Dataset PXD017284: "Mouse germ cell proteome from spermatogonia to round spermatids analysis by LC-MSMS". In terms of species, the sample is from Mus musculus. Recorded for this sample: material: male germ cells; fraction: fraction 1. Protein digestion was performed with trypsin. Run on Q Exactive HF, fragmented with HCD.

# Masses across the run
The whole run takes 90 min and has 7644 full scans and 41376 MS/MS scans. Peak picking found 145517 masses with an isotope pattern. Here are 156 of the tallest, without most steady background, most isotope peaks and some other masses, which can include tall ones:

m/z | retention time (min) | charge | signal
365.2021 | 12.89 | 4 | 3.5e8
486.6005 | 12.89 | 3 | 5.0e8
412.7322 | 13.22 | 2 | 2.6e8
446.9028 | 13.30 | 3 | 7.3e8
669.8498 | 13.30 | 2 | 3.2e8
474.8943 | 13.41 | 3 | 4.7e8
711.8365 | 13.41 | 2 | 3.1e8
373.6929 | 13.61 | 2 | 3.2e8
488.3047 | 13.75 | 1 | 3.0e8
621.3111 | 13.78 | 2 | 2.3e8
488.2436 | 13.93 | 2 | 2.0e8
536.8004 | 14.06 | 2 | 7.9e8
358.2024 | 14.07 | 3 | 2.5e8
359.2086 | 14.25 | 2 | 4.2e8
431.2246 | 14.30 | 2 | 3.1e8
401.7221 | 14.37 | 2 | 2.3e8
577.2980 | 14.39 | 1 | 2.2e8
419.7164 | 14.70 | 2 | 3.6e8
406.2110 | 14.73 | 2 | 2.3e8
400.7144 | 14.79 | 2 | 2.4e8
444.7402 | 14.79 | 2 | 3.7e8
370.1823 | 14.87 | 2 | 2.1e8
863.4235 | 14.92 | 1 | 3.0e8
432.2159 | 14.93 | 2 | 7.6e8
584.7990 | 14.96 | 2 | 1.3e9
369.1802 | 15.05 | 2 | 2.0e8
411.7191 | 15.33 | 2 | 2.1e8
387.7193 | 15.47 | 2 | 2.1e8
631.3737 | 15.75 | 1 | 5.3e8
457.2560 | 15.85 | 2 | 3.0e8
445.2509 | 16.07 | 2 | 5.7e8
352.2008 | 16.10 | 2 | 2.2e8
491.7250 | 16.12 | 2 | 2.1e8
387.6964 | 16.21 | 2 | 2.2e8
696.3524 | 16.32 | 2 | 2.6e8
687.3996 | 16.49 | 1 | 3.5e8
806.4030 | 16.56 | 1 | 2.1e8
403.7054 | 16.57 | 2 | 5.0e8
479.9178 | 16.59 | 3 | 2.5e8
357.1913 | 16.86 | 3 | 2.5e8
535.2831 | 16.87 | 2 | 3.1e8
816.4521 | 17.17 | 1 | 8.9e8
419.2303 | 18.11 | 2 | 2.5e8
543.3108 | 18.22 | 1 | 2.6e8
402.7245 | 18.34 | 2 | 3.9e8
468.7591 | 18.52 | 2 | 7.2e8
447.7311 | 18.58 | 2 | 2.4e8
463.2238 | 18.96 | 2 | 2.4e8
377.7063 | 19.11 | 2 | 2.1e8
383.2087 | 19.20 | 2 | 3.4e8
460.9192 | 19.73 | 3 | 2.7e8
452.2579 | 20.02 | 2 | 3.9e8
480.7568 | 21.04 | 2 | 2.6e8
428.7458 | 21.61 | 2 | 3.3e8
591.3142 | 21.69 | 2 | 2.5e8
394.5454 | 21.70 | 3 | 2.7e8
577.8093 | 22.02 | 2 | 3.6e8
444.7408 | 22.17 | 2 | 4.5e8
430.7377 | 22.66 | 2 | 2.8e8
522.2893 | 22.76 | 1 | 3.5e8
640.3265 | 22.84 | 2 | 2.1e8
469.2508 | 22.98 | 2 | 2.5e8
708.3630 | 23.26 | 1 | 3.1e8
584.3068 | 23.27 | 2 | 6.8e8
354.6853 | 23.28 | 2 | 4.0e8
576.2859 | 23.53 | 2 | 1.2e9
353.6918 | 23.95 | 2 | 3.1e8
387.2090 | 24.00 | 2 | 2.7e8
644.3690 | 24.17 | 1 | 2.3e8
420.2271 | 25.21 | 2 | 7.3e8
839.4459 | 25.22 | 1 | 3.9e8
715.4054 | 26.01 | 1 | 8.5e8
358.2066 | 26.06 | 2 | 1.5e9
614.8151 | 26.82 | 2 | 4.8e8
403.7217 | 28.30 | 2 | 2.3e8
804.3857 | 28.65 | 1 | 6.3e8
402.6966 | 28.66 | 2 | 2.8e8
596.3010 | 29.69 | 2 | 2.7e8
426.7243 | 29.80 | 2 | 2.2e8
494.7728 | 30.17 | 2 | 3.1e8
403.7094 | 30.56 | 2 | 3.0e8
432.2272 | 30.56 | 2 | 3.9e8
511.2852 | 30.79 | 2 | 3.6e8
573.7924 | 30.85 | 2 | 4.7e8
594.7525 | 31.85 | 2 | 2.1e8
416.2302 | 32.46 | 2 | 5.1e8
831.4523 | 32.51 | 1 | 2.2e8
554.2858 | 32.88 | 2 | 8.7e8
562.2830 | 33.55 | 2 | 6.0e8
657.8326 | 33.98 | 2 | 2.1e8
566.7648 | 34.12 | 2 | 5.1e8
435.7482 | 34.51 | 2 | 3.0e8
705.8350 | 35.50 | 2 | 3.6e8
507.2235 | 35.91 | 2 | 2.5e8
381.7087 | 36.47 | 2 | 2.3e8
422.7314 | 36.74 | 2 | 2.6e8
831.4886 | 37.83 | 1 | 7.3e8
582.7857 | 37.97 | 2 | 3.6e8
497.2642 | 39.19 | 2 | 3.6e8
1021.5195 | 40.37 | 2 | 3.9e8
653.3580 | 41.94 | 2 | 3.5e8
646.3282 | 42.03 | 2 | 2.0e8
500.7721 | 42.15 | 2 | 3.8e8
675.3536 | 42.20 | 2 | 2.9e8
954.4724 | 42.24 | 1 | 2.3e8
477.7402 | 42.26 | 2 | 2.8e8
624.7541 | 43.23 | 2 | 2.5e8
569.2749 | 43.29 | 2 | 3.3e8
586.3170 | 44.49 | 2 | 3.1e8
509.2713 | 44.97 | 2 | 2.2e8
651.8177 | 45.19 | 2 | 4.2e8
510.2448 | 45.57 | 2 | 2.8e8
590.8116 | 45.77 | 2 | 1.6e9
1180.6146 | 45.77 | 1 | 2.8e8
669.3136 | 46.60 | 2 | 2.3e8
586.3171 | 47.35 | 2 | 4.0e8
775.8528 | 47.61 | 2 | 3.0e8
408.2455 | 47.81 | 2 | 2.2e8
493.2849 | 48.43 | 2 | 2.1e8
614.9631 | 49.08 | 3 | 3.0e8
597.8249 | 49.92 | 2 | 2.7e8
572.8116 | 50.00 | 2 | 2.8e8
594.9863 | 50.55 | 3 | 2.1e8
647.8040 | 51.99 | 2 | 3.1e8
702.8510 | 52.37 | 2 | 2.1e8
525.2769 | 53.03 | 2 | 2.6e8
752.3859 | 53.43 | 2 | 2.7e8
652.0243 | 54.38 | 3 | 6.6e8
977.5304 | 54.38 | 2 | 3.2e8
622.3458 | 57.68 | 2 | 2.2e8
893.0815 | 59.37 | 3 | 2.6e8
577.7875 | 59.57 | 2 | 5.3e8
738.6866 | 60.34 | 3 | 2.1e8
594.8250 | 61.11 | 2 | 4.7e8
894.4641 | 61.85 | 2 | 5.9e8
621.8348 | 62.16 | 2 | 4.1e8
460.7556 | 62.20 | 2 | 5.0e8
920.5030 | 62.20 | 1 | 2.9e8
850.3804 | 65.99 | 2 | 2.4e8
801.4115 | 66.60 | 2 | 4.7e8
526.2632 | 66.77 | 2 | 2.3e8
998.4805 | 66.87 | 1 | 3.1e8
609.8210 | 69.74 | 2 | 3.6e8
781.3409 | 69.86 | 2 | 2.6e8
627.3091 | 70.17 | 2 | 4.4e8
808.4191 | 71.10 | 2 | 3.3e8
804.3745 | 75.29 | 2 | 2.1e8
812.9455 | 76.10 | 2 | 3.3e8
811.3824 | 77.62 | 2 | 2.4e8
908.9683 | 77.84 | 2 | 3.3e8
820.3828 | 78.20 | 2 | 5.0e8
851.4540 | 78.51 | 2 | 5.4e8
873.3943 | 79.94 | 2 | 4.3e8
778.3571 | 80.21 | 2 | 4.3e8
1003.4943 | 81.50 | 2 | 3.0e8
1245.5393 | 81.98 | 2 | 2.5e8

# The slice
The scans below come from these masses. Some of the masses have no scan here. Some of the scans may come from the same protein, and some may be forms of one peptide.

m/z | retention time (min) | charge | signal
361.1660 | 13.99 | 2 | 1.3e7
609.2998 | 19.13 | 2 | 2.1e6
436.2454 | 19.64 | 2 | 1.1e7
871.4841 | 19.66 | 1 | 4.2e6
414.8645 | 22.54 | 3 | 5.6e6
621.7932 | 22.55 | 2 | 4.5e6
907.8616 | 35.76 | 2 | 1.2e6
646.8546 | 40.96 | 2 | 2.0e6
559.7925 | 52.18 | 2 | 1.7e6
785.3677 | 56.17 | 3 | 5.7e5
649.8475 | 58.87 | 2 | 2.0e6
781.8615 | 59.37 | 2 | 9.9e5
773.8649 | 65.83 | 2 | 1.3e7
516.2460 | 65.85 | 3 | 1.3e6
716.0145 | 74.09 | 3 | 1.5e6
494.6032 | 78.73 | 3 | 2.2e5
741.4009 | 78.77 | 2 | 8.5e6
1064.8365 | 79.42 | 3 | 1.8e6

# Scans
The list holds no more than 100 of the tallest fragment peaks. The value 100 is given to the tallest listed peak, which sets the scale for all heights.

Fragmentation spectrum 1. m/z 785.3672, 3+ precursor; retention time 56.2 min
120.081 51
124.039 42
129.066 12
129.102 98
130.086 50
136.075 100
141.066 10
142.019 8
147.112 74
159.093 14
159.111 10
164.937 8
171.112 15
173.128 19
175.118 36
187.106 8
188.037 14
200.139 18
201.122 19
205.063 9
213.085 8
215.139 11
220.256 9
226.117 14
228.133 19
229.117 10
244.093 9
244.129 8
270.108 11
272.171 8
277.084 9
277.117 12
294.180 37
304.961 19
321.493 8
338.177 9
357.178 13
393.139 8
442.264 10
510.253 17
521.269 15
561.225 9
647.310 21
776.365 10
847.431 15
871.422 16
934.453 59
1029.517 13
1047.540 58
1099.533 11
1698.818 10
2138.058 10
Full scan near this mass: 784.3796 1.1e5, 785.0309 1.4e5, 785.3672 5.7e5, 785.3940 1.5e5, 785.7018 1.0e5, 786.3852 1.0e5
Marked peaks:
y1 +K 147.112
y2 +F 294.180
y4 +SE 510.253
y5 +H 647.310
y7 +SI 847.431
y8 +S 934.453
y9 +L 1047.540
b2 +GM(ox) 205.063
b5 +ENL 561.225
y1-H2O 129.102
y1-NH3 130.086
b2-CH4SO 141.066
b3-CH4SO 270.108
int. SIH 338.177
imm. F 120.081
Candidate sequences:
1) GM(ox)ENLDKDNSSVLSSIHSEFK picked at isotope +1 (90%)

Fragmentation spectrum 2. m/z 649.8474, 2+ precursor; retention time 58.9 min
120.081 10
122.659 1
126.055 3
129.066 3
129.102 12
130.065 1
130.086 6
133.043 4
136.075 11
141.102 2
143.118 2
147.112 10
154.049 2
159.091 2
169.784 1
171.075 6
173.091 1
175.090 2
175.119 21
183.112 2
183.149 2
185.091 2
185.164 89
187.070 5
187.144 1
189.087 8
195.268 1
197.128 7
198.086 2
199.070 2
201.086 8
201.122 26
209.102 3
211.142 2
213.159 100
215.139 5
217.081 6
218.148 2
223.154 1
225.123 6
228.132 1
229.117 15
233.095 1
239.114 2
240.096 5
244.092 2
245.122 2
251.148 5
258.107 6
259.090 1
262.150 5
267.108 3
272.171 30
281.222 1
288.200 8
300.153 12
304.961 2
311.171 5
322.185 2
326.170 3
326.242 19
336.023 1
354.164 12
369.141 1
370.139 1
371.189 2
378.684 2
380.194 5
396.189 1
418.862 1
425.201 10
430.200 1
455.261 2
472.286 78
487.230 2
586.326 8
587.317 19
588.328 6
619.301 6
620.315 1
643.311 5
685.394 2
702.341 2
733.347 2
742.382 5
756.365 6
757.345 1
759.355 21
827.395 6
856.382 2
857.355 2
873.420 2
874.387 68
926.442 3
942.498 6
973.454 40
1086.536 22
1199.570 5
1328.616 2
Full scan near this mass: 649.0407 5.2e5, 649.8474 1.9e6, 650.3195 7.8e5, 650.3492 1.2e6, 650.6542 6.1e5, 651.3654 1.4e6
Marked peaks:
y1 +R 175.119
y2 +S 262.150
y4 +PL 472.286
y5 +D 587.317
y6 +D 702.341
y7 +G 759.355
y8 +N(deam) 874.387
y9 +V 973.454
y9^2 487.230
y10 +I 1086.536
b2 +LV 213.159
b3 +I 326.242
y2-NH3 245.122
y4-NH3 455.261
y8-H2O 856.382
y8-NH3 857.355
a2 185.164
int. LS-H2O 183.112
int. PL-CO 183.149
int. LS 201.122
int. PL 211.142
int. DPL 326.170
Candidate sequences:
1) LVIVN(deam)GDDPLSR (99%)

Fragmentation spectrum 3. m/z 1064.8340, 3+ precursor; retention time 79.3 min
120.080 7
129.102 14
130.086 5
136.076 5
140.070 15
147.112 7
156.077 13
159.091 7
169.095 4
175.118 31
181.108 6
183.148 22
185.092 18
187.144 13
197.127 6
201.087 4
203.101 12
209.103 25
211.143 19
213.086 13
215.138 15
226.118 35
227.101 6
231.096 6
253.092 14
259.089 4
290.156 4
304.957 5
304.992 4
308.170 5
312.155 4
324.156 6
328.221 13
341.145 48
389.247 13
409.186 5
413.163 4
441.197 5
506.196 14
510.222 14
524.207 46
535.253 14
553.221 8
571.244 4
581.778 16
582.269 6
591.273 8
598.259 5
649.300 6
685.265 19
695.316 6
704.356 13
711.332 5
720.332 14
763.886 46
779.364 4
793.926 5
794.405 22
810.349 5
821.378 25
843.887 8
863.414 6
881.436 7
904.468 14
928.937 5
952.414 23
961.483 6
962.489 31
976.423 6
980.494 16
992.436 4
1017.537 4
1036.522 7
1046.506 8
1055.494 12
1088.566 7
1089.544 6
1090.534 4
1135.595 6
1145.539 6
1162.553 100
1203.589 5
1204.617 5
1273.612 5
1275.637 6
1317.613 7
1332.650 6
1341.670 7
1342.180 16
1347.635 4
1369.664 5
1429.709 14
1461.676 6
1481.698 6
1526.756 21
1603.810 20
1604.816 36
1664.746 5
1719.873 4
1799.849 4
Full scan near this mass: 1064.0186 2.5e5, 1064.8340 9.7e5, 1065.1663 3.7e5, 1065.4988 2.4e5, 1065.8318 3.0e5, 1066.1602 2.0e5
Marked peaks:
y1 +K 147.112
y4 +C(cam)LD 535.253
y5 +N 649.300
y6 +A 720.332
y7 +T 821.378
y8 +M 952.414
y10 +PL 1162.553
y10^2 581.778
y11 +L 1275.637
y16^2 928.937
b2 +ET 231.096
y1-H2O 129.102
y1-NH3 130.086
y10-NH3 1145.539
b2-H2O 213.086
b5-H2O 553.221
b12-H2O 1317.613
b19-NH3^2 1055.494
a2 203.101
int. PPE 324.156
int. PQD 341.145
int. PQDWA 598.259
imm. W 159.091
Candidate sequences:
1) ETPQDWALLHSGPPEEELPLMTANC(cam)LDK picked at isotope +1 (90%)

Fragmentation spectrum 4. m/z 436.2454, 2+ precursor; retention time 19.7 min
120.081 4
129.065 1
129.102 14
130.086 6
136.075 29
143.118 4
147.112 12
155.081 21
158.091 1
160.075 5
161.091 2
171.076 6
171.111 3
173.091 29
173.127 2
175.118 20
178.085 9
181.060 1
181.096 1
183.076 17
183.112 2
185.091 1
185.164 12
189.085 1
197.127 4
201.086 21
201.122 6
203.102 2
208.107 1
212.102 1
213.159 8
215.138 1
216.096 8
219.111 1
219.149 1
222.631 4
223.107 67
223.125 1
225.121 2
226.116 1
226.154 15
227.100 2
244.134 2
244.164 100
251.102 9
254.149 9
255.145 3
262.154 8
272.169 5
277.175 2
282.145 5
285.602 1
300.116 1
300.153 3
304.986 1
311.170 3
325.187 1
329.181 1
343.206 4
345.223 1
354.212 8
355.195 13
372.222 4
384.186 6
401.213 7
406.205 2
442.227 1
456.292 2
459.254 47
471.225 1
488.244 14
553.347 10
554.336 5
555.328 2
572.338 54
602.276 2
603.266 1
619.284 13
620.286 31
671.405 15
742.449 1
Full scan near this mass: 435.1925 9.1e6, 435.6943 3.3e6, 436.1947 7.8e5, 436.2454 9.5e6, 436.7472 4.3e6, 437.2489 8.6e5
Marked peaks:
y1 +K 147.112
y2 +P 244.164
y3 +Q 372.222
y4 +S 459.254
y5 +L 572.338
y6 +V 671.405
y7 +A 742.449
b2 +EA 201.086
b3 +V 300.153
y1-H2O 129.102
y1-NH3 130.086
y2-H2O 226.154
y3-H2O 354.212
y3-NH3 355.195
y4-NH3 442.227
b2-H2O 183.076
b3-H2O 282.145
a2 173.091
int. AV-CO 143.118
int. AV 171.111
int. LS-CO 173.127
int. LS-H2O 183.112
int. VL-CO 185.164
int. LS 201.122
int. VL 213.159
int. SQ 216.096
int. QP 226.116
int. LSQ-H2O 311.170
int. LSQ 329.181
Candidate sequences:
1) EAVLSQPK (99%)

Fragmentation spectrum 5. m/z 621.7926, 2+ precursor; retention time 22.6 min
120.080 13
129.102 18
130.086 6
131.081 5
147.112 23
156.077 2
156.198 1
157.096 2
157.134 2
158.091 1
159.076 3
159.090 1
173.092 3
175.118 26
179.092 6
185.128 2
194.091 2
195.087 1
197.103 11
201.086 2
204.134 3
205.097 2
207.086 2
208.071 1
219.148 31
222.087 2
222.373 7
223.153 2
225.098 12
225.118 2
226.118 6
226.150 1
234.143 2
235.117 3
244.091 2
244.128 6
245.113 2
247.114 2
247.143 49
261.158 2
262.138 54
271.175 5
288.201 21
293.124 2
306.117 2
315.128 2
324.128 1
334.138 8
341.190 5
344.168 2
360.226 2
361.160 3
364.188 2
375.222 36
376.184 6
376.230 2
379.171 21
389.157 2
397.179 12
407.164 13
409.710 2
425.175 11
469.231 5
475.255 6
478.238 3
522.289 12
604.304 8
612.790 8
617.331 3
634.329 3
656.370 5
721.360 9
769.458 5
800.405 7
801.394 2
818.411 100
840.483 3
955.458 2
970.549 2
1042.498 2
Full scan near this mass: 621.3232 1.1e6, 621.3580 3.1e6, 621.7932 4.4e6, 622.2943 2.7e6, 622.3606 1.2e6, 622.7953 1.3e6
Marked peaks:
y1 +R 175.118
y5 634.329
y6 +S 721.360
y7 +P 818.411
y7^2 409.710
y8^2 +H 478.238
y9 +S 1042.498
b2 +EA 201.086
b4 +SH 425.175
y1-NH3 158.091
y2-NH3 344.168
y7-H2O 800.405
y7-NH3 801.394
y8-H2O^2 469.231
b4-H2O 407.164
a2 173.092
a4 397.179
precursor-H2O^2 612.790
imm. W 159.090
Candidate sequences:
1) EASHPSSVSWR (99%)

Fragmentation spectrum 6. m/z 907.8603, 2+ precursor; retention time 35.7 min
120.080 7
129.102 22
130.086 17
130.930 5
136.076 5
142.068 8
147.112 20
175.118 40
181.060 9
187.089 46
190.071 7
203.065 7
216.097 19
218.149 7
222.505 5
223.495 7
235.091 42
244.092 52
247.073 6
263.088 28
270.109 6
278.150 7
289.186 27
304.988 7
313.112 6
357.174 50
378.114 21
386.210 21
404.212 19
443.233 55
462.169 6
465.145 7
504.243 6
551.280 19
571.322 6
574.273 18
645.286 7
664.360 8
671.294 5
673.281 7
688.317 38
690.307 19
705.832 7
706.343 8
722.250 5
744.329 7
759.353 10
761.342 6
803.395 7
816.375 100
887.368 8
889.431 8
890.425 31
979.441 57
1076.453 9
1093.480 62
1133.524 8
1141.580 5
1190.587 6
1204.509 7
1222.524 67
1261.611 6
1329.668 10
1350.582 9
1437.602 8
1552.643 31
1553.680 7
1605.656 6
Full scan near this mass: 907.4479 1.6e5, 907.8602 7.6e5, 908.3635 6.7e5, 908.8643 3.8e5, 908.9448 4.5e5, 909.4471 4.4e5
Marked peaks:
y1 +R 175.118
y3 +PN 386.210
y4 +G 443.233
y5 +M 574.273
y6 +N 688.317
y7 +A 759.353
y8 +G 816.375
y9 +Y 979.441
y10 +N 1093.480
y11 +E 1222.524
y12 +Q 1350.582
y13 +S 1437.602
y14 +D 1552.643
b2 +MM 263.088
b3 +D 378.114
b4 +S 465.145
b6 +QE 722.250
y6-NH3 671.294
y10-NH3 1076.453
y11-H2O 1204.509
a2 235.091
int. DS 203.065
int. SQ 216.097
int. EN 244.092
int. MD 247.073
imm. Y 136.076
Candidate sequences:
1) MMDSQENYGANMGPNR (99%)

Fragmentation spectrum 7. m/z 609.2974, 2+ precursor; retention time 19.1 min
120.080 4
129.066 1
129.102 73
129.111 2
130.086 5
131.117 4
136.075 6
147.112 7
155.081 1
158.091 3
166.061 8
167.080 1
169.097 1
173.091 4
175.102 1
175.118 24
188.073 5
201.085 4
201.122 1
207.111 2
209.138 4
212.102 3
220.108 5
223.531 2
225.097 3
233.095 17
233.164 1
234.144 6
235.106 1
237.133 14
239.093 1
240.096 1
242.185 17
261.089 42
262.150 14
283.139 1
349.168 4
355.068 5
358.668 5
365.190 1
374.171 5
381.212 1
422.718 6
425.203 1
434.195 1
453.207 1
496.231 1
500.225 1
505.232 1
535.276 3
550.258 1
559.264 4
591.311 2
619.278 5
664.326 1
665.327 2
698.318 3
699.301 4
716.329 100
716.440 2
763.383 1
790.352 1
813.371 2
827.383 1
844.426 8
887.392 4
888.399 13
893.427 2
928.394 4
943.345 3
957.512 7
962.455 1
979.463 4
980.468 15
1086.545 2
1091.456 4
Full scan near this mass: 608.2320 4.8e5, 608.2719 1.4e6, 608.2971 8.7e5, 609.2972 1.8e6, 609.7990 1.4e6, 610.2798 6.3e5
Marked peaks:
y1 +R 175.118
y4 +GSD 434.195
y5 +A 505.232
y6 +N 619.278
y7 +P 716.329
y7^2 358.668
y8 +K 844.426
y8^2 422.718
y9 +L 957.512
y10 +E 1086.545
b2 +ME 261.089
b3 +L 374.171
y1-NH3 158.091
y7-H2O 698.318
y7-NH3 699.301
y10-NH3^2 535.276
a2 233.095
int. AG 129.066
int. PN 212.102
int. LK 242.185
int. PNA 283.139
imm. R 129.111
Candidate sequences:
1) MELKPNAGSDR (99%)

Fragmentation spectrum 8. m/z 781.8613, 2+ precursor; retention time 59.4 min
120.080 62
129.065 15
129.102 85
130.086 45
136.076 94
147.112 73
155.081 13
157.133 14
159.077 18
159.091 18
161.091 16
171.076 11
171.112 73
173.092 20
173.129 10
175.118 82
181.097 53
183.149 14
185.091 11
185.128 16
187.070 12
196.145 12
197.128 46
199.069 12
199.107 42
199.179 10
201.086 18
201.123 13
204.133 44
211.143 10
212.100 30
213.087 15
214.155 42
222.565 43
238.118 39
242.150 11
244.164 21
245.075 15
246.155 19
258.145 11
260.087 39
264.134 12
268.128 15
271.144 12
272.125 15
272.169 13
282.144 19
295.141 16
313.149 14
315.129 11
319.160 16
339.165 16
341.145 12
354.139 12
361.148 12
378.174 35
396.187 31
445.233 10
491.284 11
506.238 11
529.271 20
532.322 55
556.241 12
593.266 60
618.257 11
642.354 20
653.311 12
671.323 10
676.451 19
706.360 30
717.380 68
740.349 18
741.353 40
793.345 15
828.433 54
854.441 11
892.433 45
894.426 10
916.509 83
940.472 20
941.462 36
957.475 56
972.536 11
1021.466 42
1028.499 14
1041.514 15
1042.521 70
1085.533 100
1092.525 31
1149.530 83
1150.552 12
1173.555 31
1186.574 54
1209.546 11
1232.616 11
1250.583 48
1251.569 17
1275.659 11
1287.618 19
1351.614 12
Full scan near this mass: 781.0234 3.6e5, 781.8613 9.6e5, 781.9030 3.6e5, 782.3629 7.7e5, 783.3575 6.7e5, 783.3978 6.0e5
Marked peaks:
y1 +R 175.118
y2 +A 246.155
y5 +AM(ox)E 593.266
y6 +L 706.360
y7 +W 892.433
y8 +E 1021.466
y9 +A 1092.525
y10 +G 1149.530
y11 +T 1250.583
y12 +T 1351.614
b3 +GGP 212.100
b4 +T 313.149
b11 1041.514
y5-CH4SO 529.271
y6-CH4SO 642.354
y7-CH4SO 828.433
y8-CH4SO 957.475
y10-CH4SO 1085.533
y11-CH4SO 1186.574
y12-CH4SO 1287.618
b4-H2O 295.141
b5-H2O 396.187
imm. W 159.091
Candidate sequences:
1) GGPTTGAEWLAM(ox)EAR (99%)

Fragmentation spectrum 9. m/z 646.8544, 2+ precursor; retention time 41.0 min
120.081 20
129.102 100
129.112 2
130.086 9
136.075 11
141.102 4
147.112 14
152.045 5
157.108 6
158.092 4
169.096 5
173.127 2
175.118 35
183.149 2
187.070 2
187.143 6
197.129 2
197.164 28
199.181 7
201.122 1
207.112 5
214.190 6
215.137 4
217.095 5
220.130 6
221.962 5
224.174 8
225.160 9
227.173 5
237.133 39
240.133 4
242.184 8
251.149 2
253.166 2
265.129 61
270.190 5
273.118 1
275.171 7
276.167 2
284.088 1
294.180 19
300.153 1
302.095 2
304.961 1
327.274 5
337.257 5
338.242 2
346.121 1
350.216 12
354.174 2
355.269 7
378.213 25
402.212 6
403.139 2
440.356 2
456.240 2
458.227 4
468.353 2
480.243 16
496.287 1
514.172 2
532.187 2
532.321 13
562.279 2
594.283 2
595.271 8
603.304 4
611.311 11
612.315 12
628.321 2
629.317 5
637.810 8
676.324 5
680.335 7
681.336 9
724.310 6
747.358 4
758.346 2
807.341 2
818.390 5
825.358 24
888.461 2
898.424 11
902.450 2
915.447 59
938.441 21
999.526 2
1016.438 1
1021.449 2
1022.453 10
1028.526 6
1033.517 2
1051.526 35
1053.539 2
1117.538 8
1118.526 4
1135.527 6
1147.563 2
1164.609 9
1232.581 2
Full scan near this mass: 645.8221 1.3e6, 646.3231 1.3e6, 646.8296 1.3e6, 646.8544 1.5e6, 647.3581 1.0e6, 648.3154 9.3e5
Marked peaks:
y1 +K 147.112
y2 +F 294.180
y4 +GE 480.243
y5 +D 595.271
y6 +E 724.310
y7 +T 825.358
y8 +I 938.441
y9 +I 1051.526
y10 +I 1164.609
b2 +KI 242.184
b3 +I 355.269
b4 +I 468.353
b9 999.526
y1-H2O 129.102
y1-NH3 130.086
y2-H2O 276.167
y7-H2O 807.341
y9-H2O 1033.517
b2-H2O 224.174
b2-NH3 225.160
b3-H2O 337.257
b3-NH3 338.242
a2 214.190
a3 327.274
a4 440.356
int. EDG-H2O 284.088
int. EDG 302.095
int. TED 346.121
imm. F 120.081
Candidate sequences:
1) KIIITEDGEFK (99%)

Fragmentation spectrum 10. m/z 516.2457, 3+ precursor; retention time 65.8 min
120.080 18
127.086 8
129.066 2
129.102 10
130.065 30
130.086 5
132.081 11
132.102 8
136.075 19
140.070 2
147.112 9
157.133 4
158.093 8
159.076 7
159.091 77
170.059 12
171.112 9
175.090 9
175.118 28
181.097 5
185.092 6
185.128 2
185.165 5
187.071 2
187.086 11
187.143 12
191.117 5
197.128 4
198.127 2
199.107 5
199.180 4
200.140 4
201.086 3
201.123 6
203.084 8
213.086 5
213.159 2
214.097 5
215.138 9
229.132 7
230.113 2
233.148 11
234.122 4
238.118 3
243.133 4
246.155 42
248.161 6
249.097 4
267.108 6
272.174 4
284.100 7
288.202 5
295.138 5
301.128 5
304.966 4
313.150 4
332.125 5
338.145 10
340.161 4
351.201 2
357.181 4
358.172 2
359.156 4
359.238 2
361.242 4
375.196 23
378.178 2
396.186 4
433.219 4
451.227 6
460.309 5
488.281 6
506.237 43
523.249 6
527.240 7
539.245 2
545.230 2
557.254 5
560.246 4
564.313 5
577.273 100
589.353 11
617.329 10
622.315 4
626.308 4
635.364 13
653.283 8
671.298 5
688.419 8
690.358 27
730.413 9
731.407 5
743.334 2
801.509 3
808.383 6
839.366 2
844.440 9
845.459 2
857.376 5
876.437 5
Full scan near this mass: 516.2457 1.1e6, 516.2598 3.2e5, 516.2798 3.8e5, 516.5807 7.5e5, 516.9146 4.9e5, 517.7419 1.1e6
Against scan 8, the neutral mass is about 15.99 Da lighter. The peaks in common include that scan's b4, y1 and y2. Shifted by that mass: scan 8's y5 to 577.273, y6 to 690.358, y7 to 876.437.
Marked peaks:
y1 +R 175.118
y2 +A 246.155
y3 +E 375.196
y4 +M 506.237
y5 +A 577.273
y6 +L 690.358
y7 +W 876.437
b4 313.150
b8 671.298
b9 +W 857.376
y1-NH3 158.093
y3-NH3 358.172
y5-NH3 560.246
b4-H2O 295.138
b5-H2O 396.186
b8-H2O 653.283
b9-H2O 839.366
int. GA 129.066
int. LA-CO 157.133
int. TG 159.076
int. PT-CO 171.112
int. AM-CO 175.090
int. PT-H2O 181.097
int. LA 185.128
int. PT 199.107
int. AE 201.086
int. AM 203.084
int. TGA 230.113
int. AME 332.125
int. TGAE 359.156
int. PTTGAE 557.254
imm. W 159.091
Candidate sequences:
1) GGPTTGAEWLAMEAR (99%)
Likely co-fragmented peptide: ETLVEVLTK (2+), giving y1 147.112, y2 248.161, y3 361.242, y4 460.309, y5 589.353, y6 688.419, y7 801.509

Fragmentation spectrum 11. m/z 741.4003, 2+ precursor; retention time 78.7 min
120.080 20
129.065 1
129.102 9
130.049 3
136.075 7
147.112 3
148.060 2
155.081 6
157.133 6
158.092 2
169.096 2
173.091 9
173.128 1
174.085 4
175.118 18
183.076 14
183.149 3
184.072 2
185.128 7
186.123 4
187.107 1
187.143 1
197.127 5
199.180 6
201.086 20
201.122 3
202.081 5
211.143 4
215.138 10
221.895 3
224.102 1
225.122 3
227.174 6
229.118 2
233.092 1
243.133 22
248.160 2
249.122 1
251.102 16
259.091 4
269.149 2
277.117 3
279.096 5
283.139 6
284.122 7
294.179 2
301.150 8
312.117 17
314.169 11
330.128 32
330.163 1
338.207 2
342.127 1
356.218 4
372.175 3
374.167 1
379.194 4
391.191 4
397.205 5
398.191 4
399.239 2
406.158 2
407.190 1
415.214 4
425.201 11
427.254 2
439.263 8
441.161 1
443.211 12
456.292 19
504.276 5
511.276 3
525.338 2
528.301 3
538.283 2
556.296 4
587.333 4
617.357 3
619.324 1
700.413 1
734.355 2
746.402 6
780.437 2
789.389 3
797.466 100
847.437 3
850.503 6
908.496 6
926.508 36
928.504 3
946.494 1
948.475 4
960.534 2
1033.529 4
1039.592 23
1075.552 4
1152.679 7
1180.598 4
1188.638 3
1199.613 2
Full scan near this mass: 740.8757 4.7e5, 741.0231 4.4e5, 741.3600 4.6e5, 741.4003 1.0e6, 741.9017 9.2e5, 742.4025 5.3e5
Marked peaks:
y1 +R 175.118
y4 +PAI 456.292
y5 +M 587.333
y6 +L 700.413
y7 +P 797.466
y7^2 399.239
y8 +E 926.508
y9 +L 1039.592
y10 +L 1152.679
b2 +EA 201.086
b3 +E 330.128
b4 +L 443.211
b5 +L 556.296
y1-NH3 158.092
y4-NH3 439.263
y7-NH3 780.437
y8-H2O 908.496
b2-H2O 183.076
b3-H2O 312.117
b4-H2O 425.201
b5-H2O 538.283
a2 173.091
a4 415.214
a5 528.301
int. AI-CO 157.133
int. PA 169.096
int. PL-CO 183.149
int. AI 185.128
int. LL-CO 199.180
int. PL 211.143
int. EL-CO 215.138
int. EL-H2O 225.122
int. LL 227.174
int. EL 243.133
int. AEL 314.169
int. ELL-H2O 338.207
int. ELL 356.218
int. AELL 427.254
Candidate sequences:
1) EAELLEPLMPAIR (99%)
Likely co-fragmented peptide: DYFEEYGKIDTIEIITDR (3+), giving b2 279.096, y3 391.191, y4 504.276, y5 617.357, y6 746.402, y8 960.534, y9 1075.552, y10 1188.638

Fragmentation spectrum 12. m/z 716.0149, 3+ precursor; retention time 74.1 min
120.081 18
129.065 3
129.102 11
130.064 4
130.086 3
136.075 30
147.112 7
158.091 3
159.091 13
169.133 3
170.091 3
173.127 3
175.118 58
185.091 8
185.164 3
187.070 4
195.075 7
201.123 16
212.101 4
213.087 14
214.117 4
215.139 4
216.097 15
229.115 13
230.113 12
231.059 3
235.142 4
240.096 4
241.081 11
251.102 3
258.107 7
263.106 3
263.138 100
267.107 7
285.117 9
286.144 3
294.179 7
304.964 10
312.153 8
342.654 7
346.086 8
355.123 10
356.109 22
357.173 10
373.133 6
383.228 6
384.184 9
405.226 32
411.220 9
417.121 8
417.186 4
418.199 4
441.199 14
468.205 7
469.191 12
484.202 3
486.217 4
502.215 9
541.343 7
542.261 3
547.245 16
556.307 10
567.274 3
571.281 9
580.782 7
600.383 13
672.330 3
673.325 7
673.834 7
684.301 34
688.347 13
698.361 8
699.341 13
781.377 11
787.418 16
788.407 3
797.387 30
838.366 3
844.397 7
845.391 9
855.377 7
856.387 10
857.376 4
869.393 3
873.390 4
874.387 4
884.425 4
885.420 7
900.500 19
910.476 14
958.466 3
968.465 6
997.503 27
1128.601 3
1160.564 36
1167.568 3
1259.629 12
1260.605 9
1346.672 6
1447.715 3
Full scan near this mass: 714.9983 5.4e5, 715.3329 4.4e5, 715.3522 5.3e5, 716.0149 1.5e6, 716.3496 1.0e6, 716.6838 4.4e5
Marked peaks:
y1 +R 175.118
y3 +QD 418.199
y4 +E 547.245
y5 +H 684.301
y5^2 342.654
y6 +L 797.387
y7 +I 910.476
y8 +S 997.503
y9 +Y 1160.564
y9^2 580.782
y10 +V 1259.629
y11 +S 1346.672
y11^2 673.834
y12 +T 1447.715
y13^2 +N 781.377
y17^3 673.325
b2 +QE 258.107
b3 +D 373.133
b4 +L 486.217
y1-NH3 158.091
b2-H2O 240.096
b2-NH3 241.081
b3-H2O 355.123
b3-NH3 356.109
b4-H2O 468.205
b4-NH3 469.191
b5-H2O 567.274
b8-H2O 869.393
b9-H2O 968.465
a2 230.113
int. SI-CO 173.127
int. SI 201.123
int. VN 214.117
int. NT 216.097
int. DL 229.115
int. VY-CO 235.142
int. YS 251.102
int. VY 263.138
int. HE 267.107
imm. Y 136.075
Candidate sequences:
1) QEDLVNTSVYSILHEQDR (99%)

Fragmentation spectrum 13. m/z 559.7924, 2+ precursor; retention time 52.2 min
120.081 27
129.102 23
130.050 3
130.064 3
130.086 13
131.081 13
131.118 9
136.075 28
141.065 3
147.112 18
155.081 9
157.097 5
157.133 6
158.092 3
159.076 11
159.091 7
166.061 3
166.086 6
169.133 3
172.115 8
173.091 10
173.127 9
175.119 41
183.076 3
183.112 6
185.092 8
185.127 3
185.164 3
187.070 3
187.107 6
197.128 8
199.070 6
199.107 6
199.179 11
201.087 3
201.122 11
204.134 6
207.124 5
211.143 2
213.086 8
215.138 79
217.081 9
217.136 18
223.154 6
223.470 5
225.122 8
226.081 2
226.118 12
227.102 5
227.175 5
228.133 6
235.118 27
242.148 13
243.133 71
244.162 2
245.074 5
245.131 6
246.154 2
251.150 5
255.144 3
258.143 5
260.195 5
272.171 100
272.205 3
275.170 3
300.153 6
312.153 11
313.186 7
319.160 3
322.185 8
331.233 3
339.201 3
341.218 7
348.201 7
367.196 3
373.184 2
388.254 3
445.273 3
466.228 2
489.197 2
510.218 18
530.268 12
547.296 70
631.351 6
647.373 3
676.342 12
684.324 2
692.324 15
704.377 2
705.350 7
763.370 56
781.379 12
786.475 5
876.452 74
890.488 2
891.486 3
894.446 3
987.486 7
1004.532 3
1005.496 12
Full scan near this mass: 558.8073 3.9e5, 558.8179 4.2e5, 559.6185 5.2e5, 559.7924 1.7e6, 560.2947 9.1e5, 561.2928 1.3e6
Marked peaks:
y1 +R 175.119
y2 +F 322.185
y4 +PQ 547.296
y5 +E 676.342
y6 +S 763.370
y7 +L 876.452
y8 +E 1005.496
b2 +LE 243.133
y1-NH3 158.092
y4-NH3 530.268
y6-H2O^2 373.184
y8-H2O 987.486
b2-H2O 225.122
a2 215.138
int. LS-CO 173.127
int. LS-H2O 183.112
int. SE-H2O 199.070
int. EP-CO 199.107
int. LS 201.122
int. SE 217.081
int. PQ 226.118
int. EP 227.102
imm. F 120.081
Candidate sequences:
1) LELSEPQFR (99%)

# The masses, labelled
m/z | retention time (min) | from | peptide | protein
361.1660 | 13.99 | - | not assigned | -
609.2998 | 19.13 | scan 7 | MELKPNAGSDR | Ranbp1
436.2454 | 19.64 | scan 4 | EAVLSQPK | Tut1
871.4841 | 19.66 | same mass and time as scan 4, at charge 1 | EAVLSQPK | Tut1
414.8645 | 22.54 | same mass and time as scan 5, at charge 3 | EASHPSSVSWR | Tut1
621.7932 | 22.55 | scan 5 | EASHPSSVSWR | Tut1
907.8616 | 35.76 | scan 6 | MMDSQENYGANMGPNR | Ncoa3
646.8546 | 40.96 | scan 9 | KIIITEDGEFK | Polr2a
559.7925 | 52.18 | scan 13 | LELSEPQFR | Atg2a
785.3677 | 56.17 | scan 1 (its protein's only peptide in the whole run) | GM(ox)ENLDKDNSSVLSSIHSEFK picked at isotope +1 | Gm773 (rests on one peptide)
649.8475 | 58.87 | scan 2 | LVIVN(deam)GDDPLSR | Polr2a
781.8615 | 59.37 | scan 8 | GGPTTGAEWLAM(ox)EAR | Tut1
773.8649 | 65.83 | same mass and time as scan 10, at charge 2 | GGPTTGAEWLAMEAR | Tut1
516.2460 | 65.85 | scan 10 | GGPTTGAEWLAMEAR | Tut1
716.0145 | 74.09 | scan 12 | QEDLVNTSVYSILHEQDR | a variant or close relative of Ncoa3
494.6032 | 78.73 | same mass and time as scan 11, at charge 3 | EAELLEPLMPAIR | Copb1
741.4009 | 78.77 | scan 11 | EAELLEPLMPAIR | Copb1
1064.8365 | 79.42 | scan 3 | ETPQDWALLHSGPPEEELPLMTANC(cam)LDK picked at isotope +1 | Tut1

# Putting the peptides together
- Scans 2 and 9: 2 peptides of DNA-directed RNA polymerase II subunit RPB1 (Polr2a, P08775). These scans cover residues 1020-1031 and 1319-1329 of its 1970 residues.
- Scans 3, 4, 5, 8 and 10: 4 peptides of Speckle targeted PIP5K1A-regulated poly(A) polymerase (Tut1, Q8R3F9). These scans cover residues 106-113, 701-728, 751-761 and 789-803 of its 869 residues.
- Scans 6 and 12: 2 peptides of Nuclear receptor coactivator 3 (Ncoa3, O09000) or of its close relatives.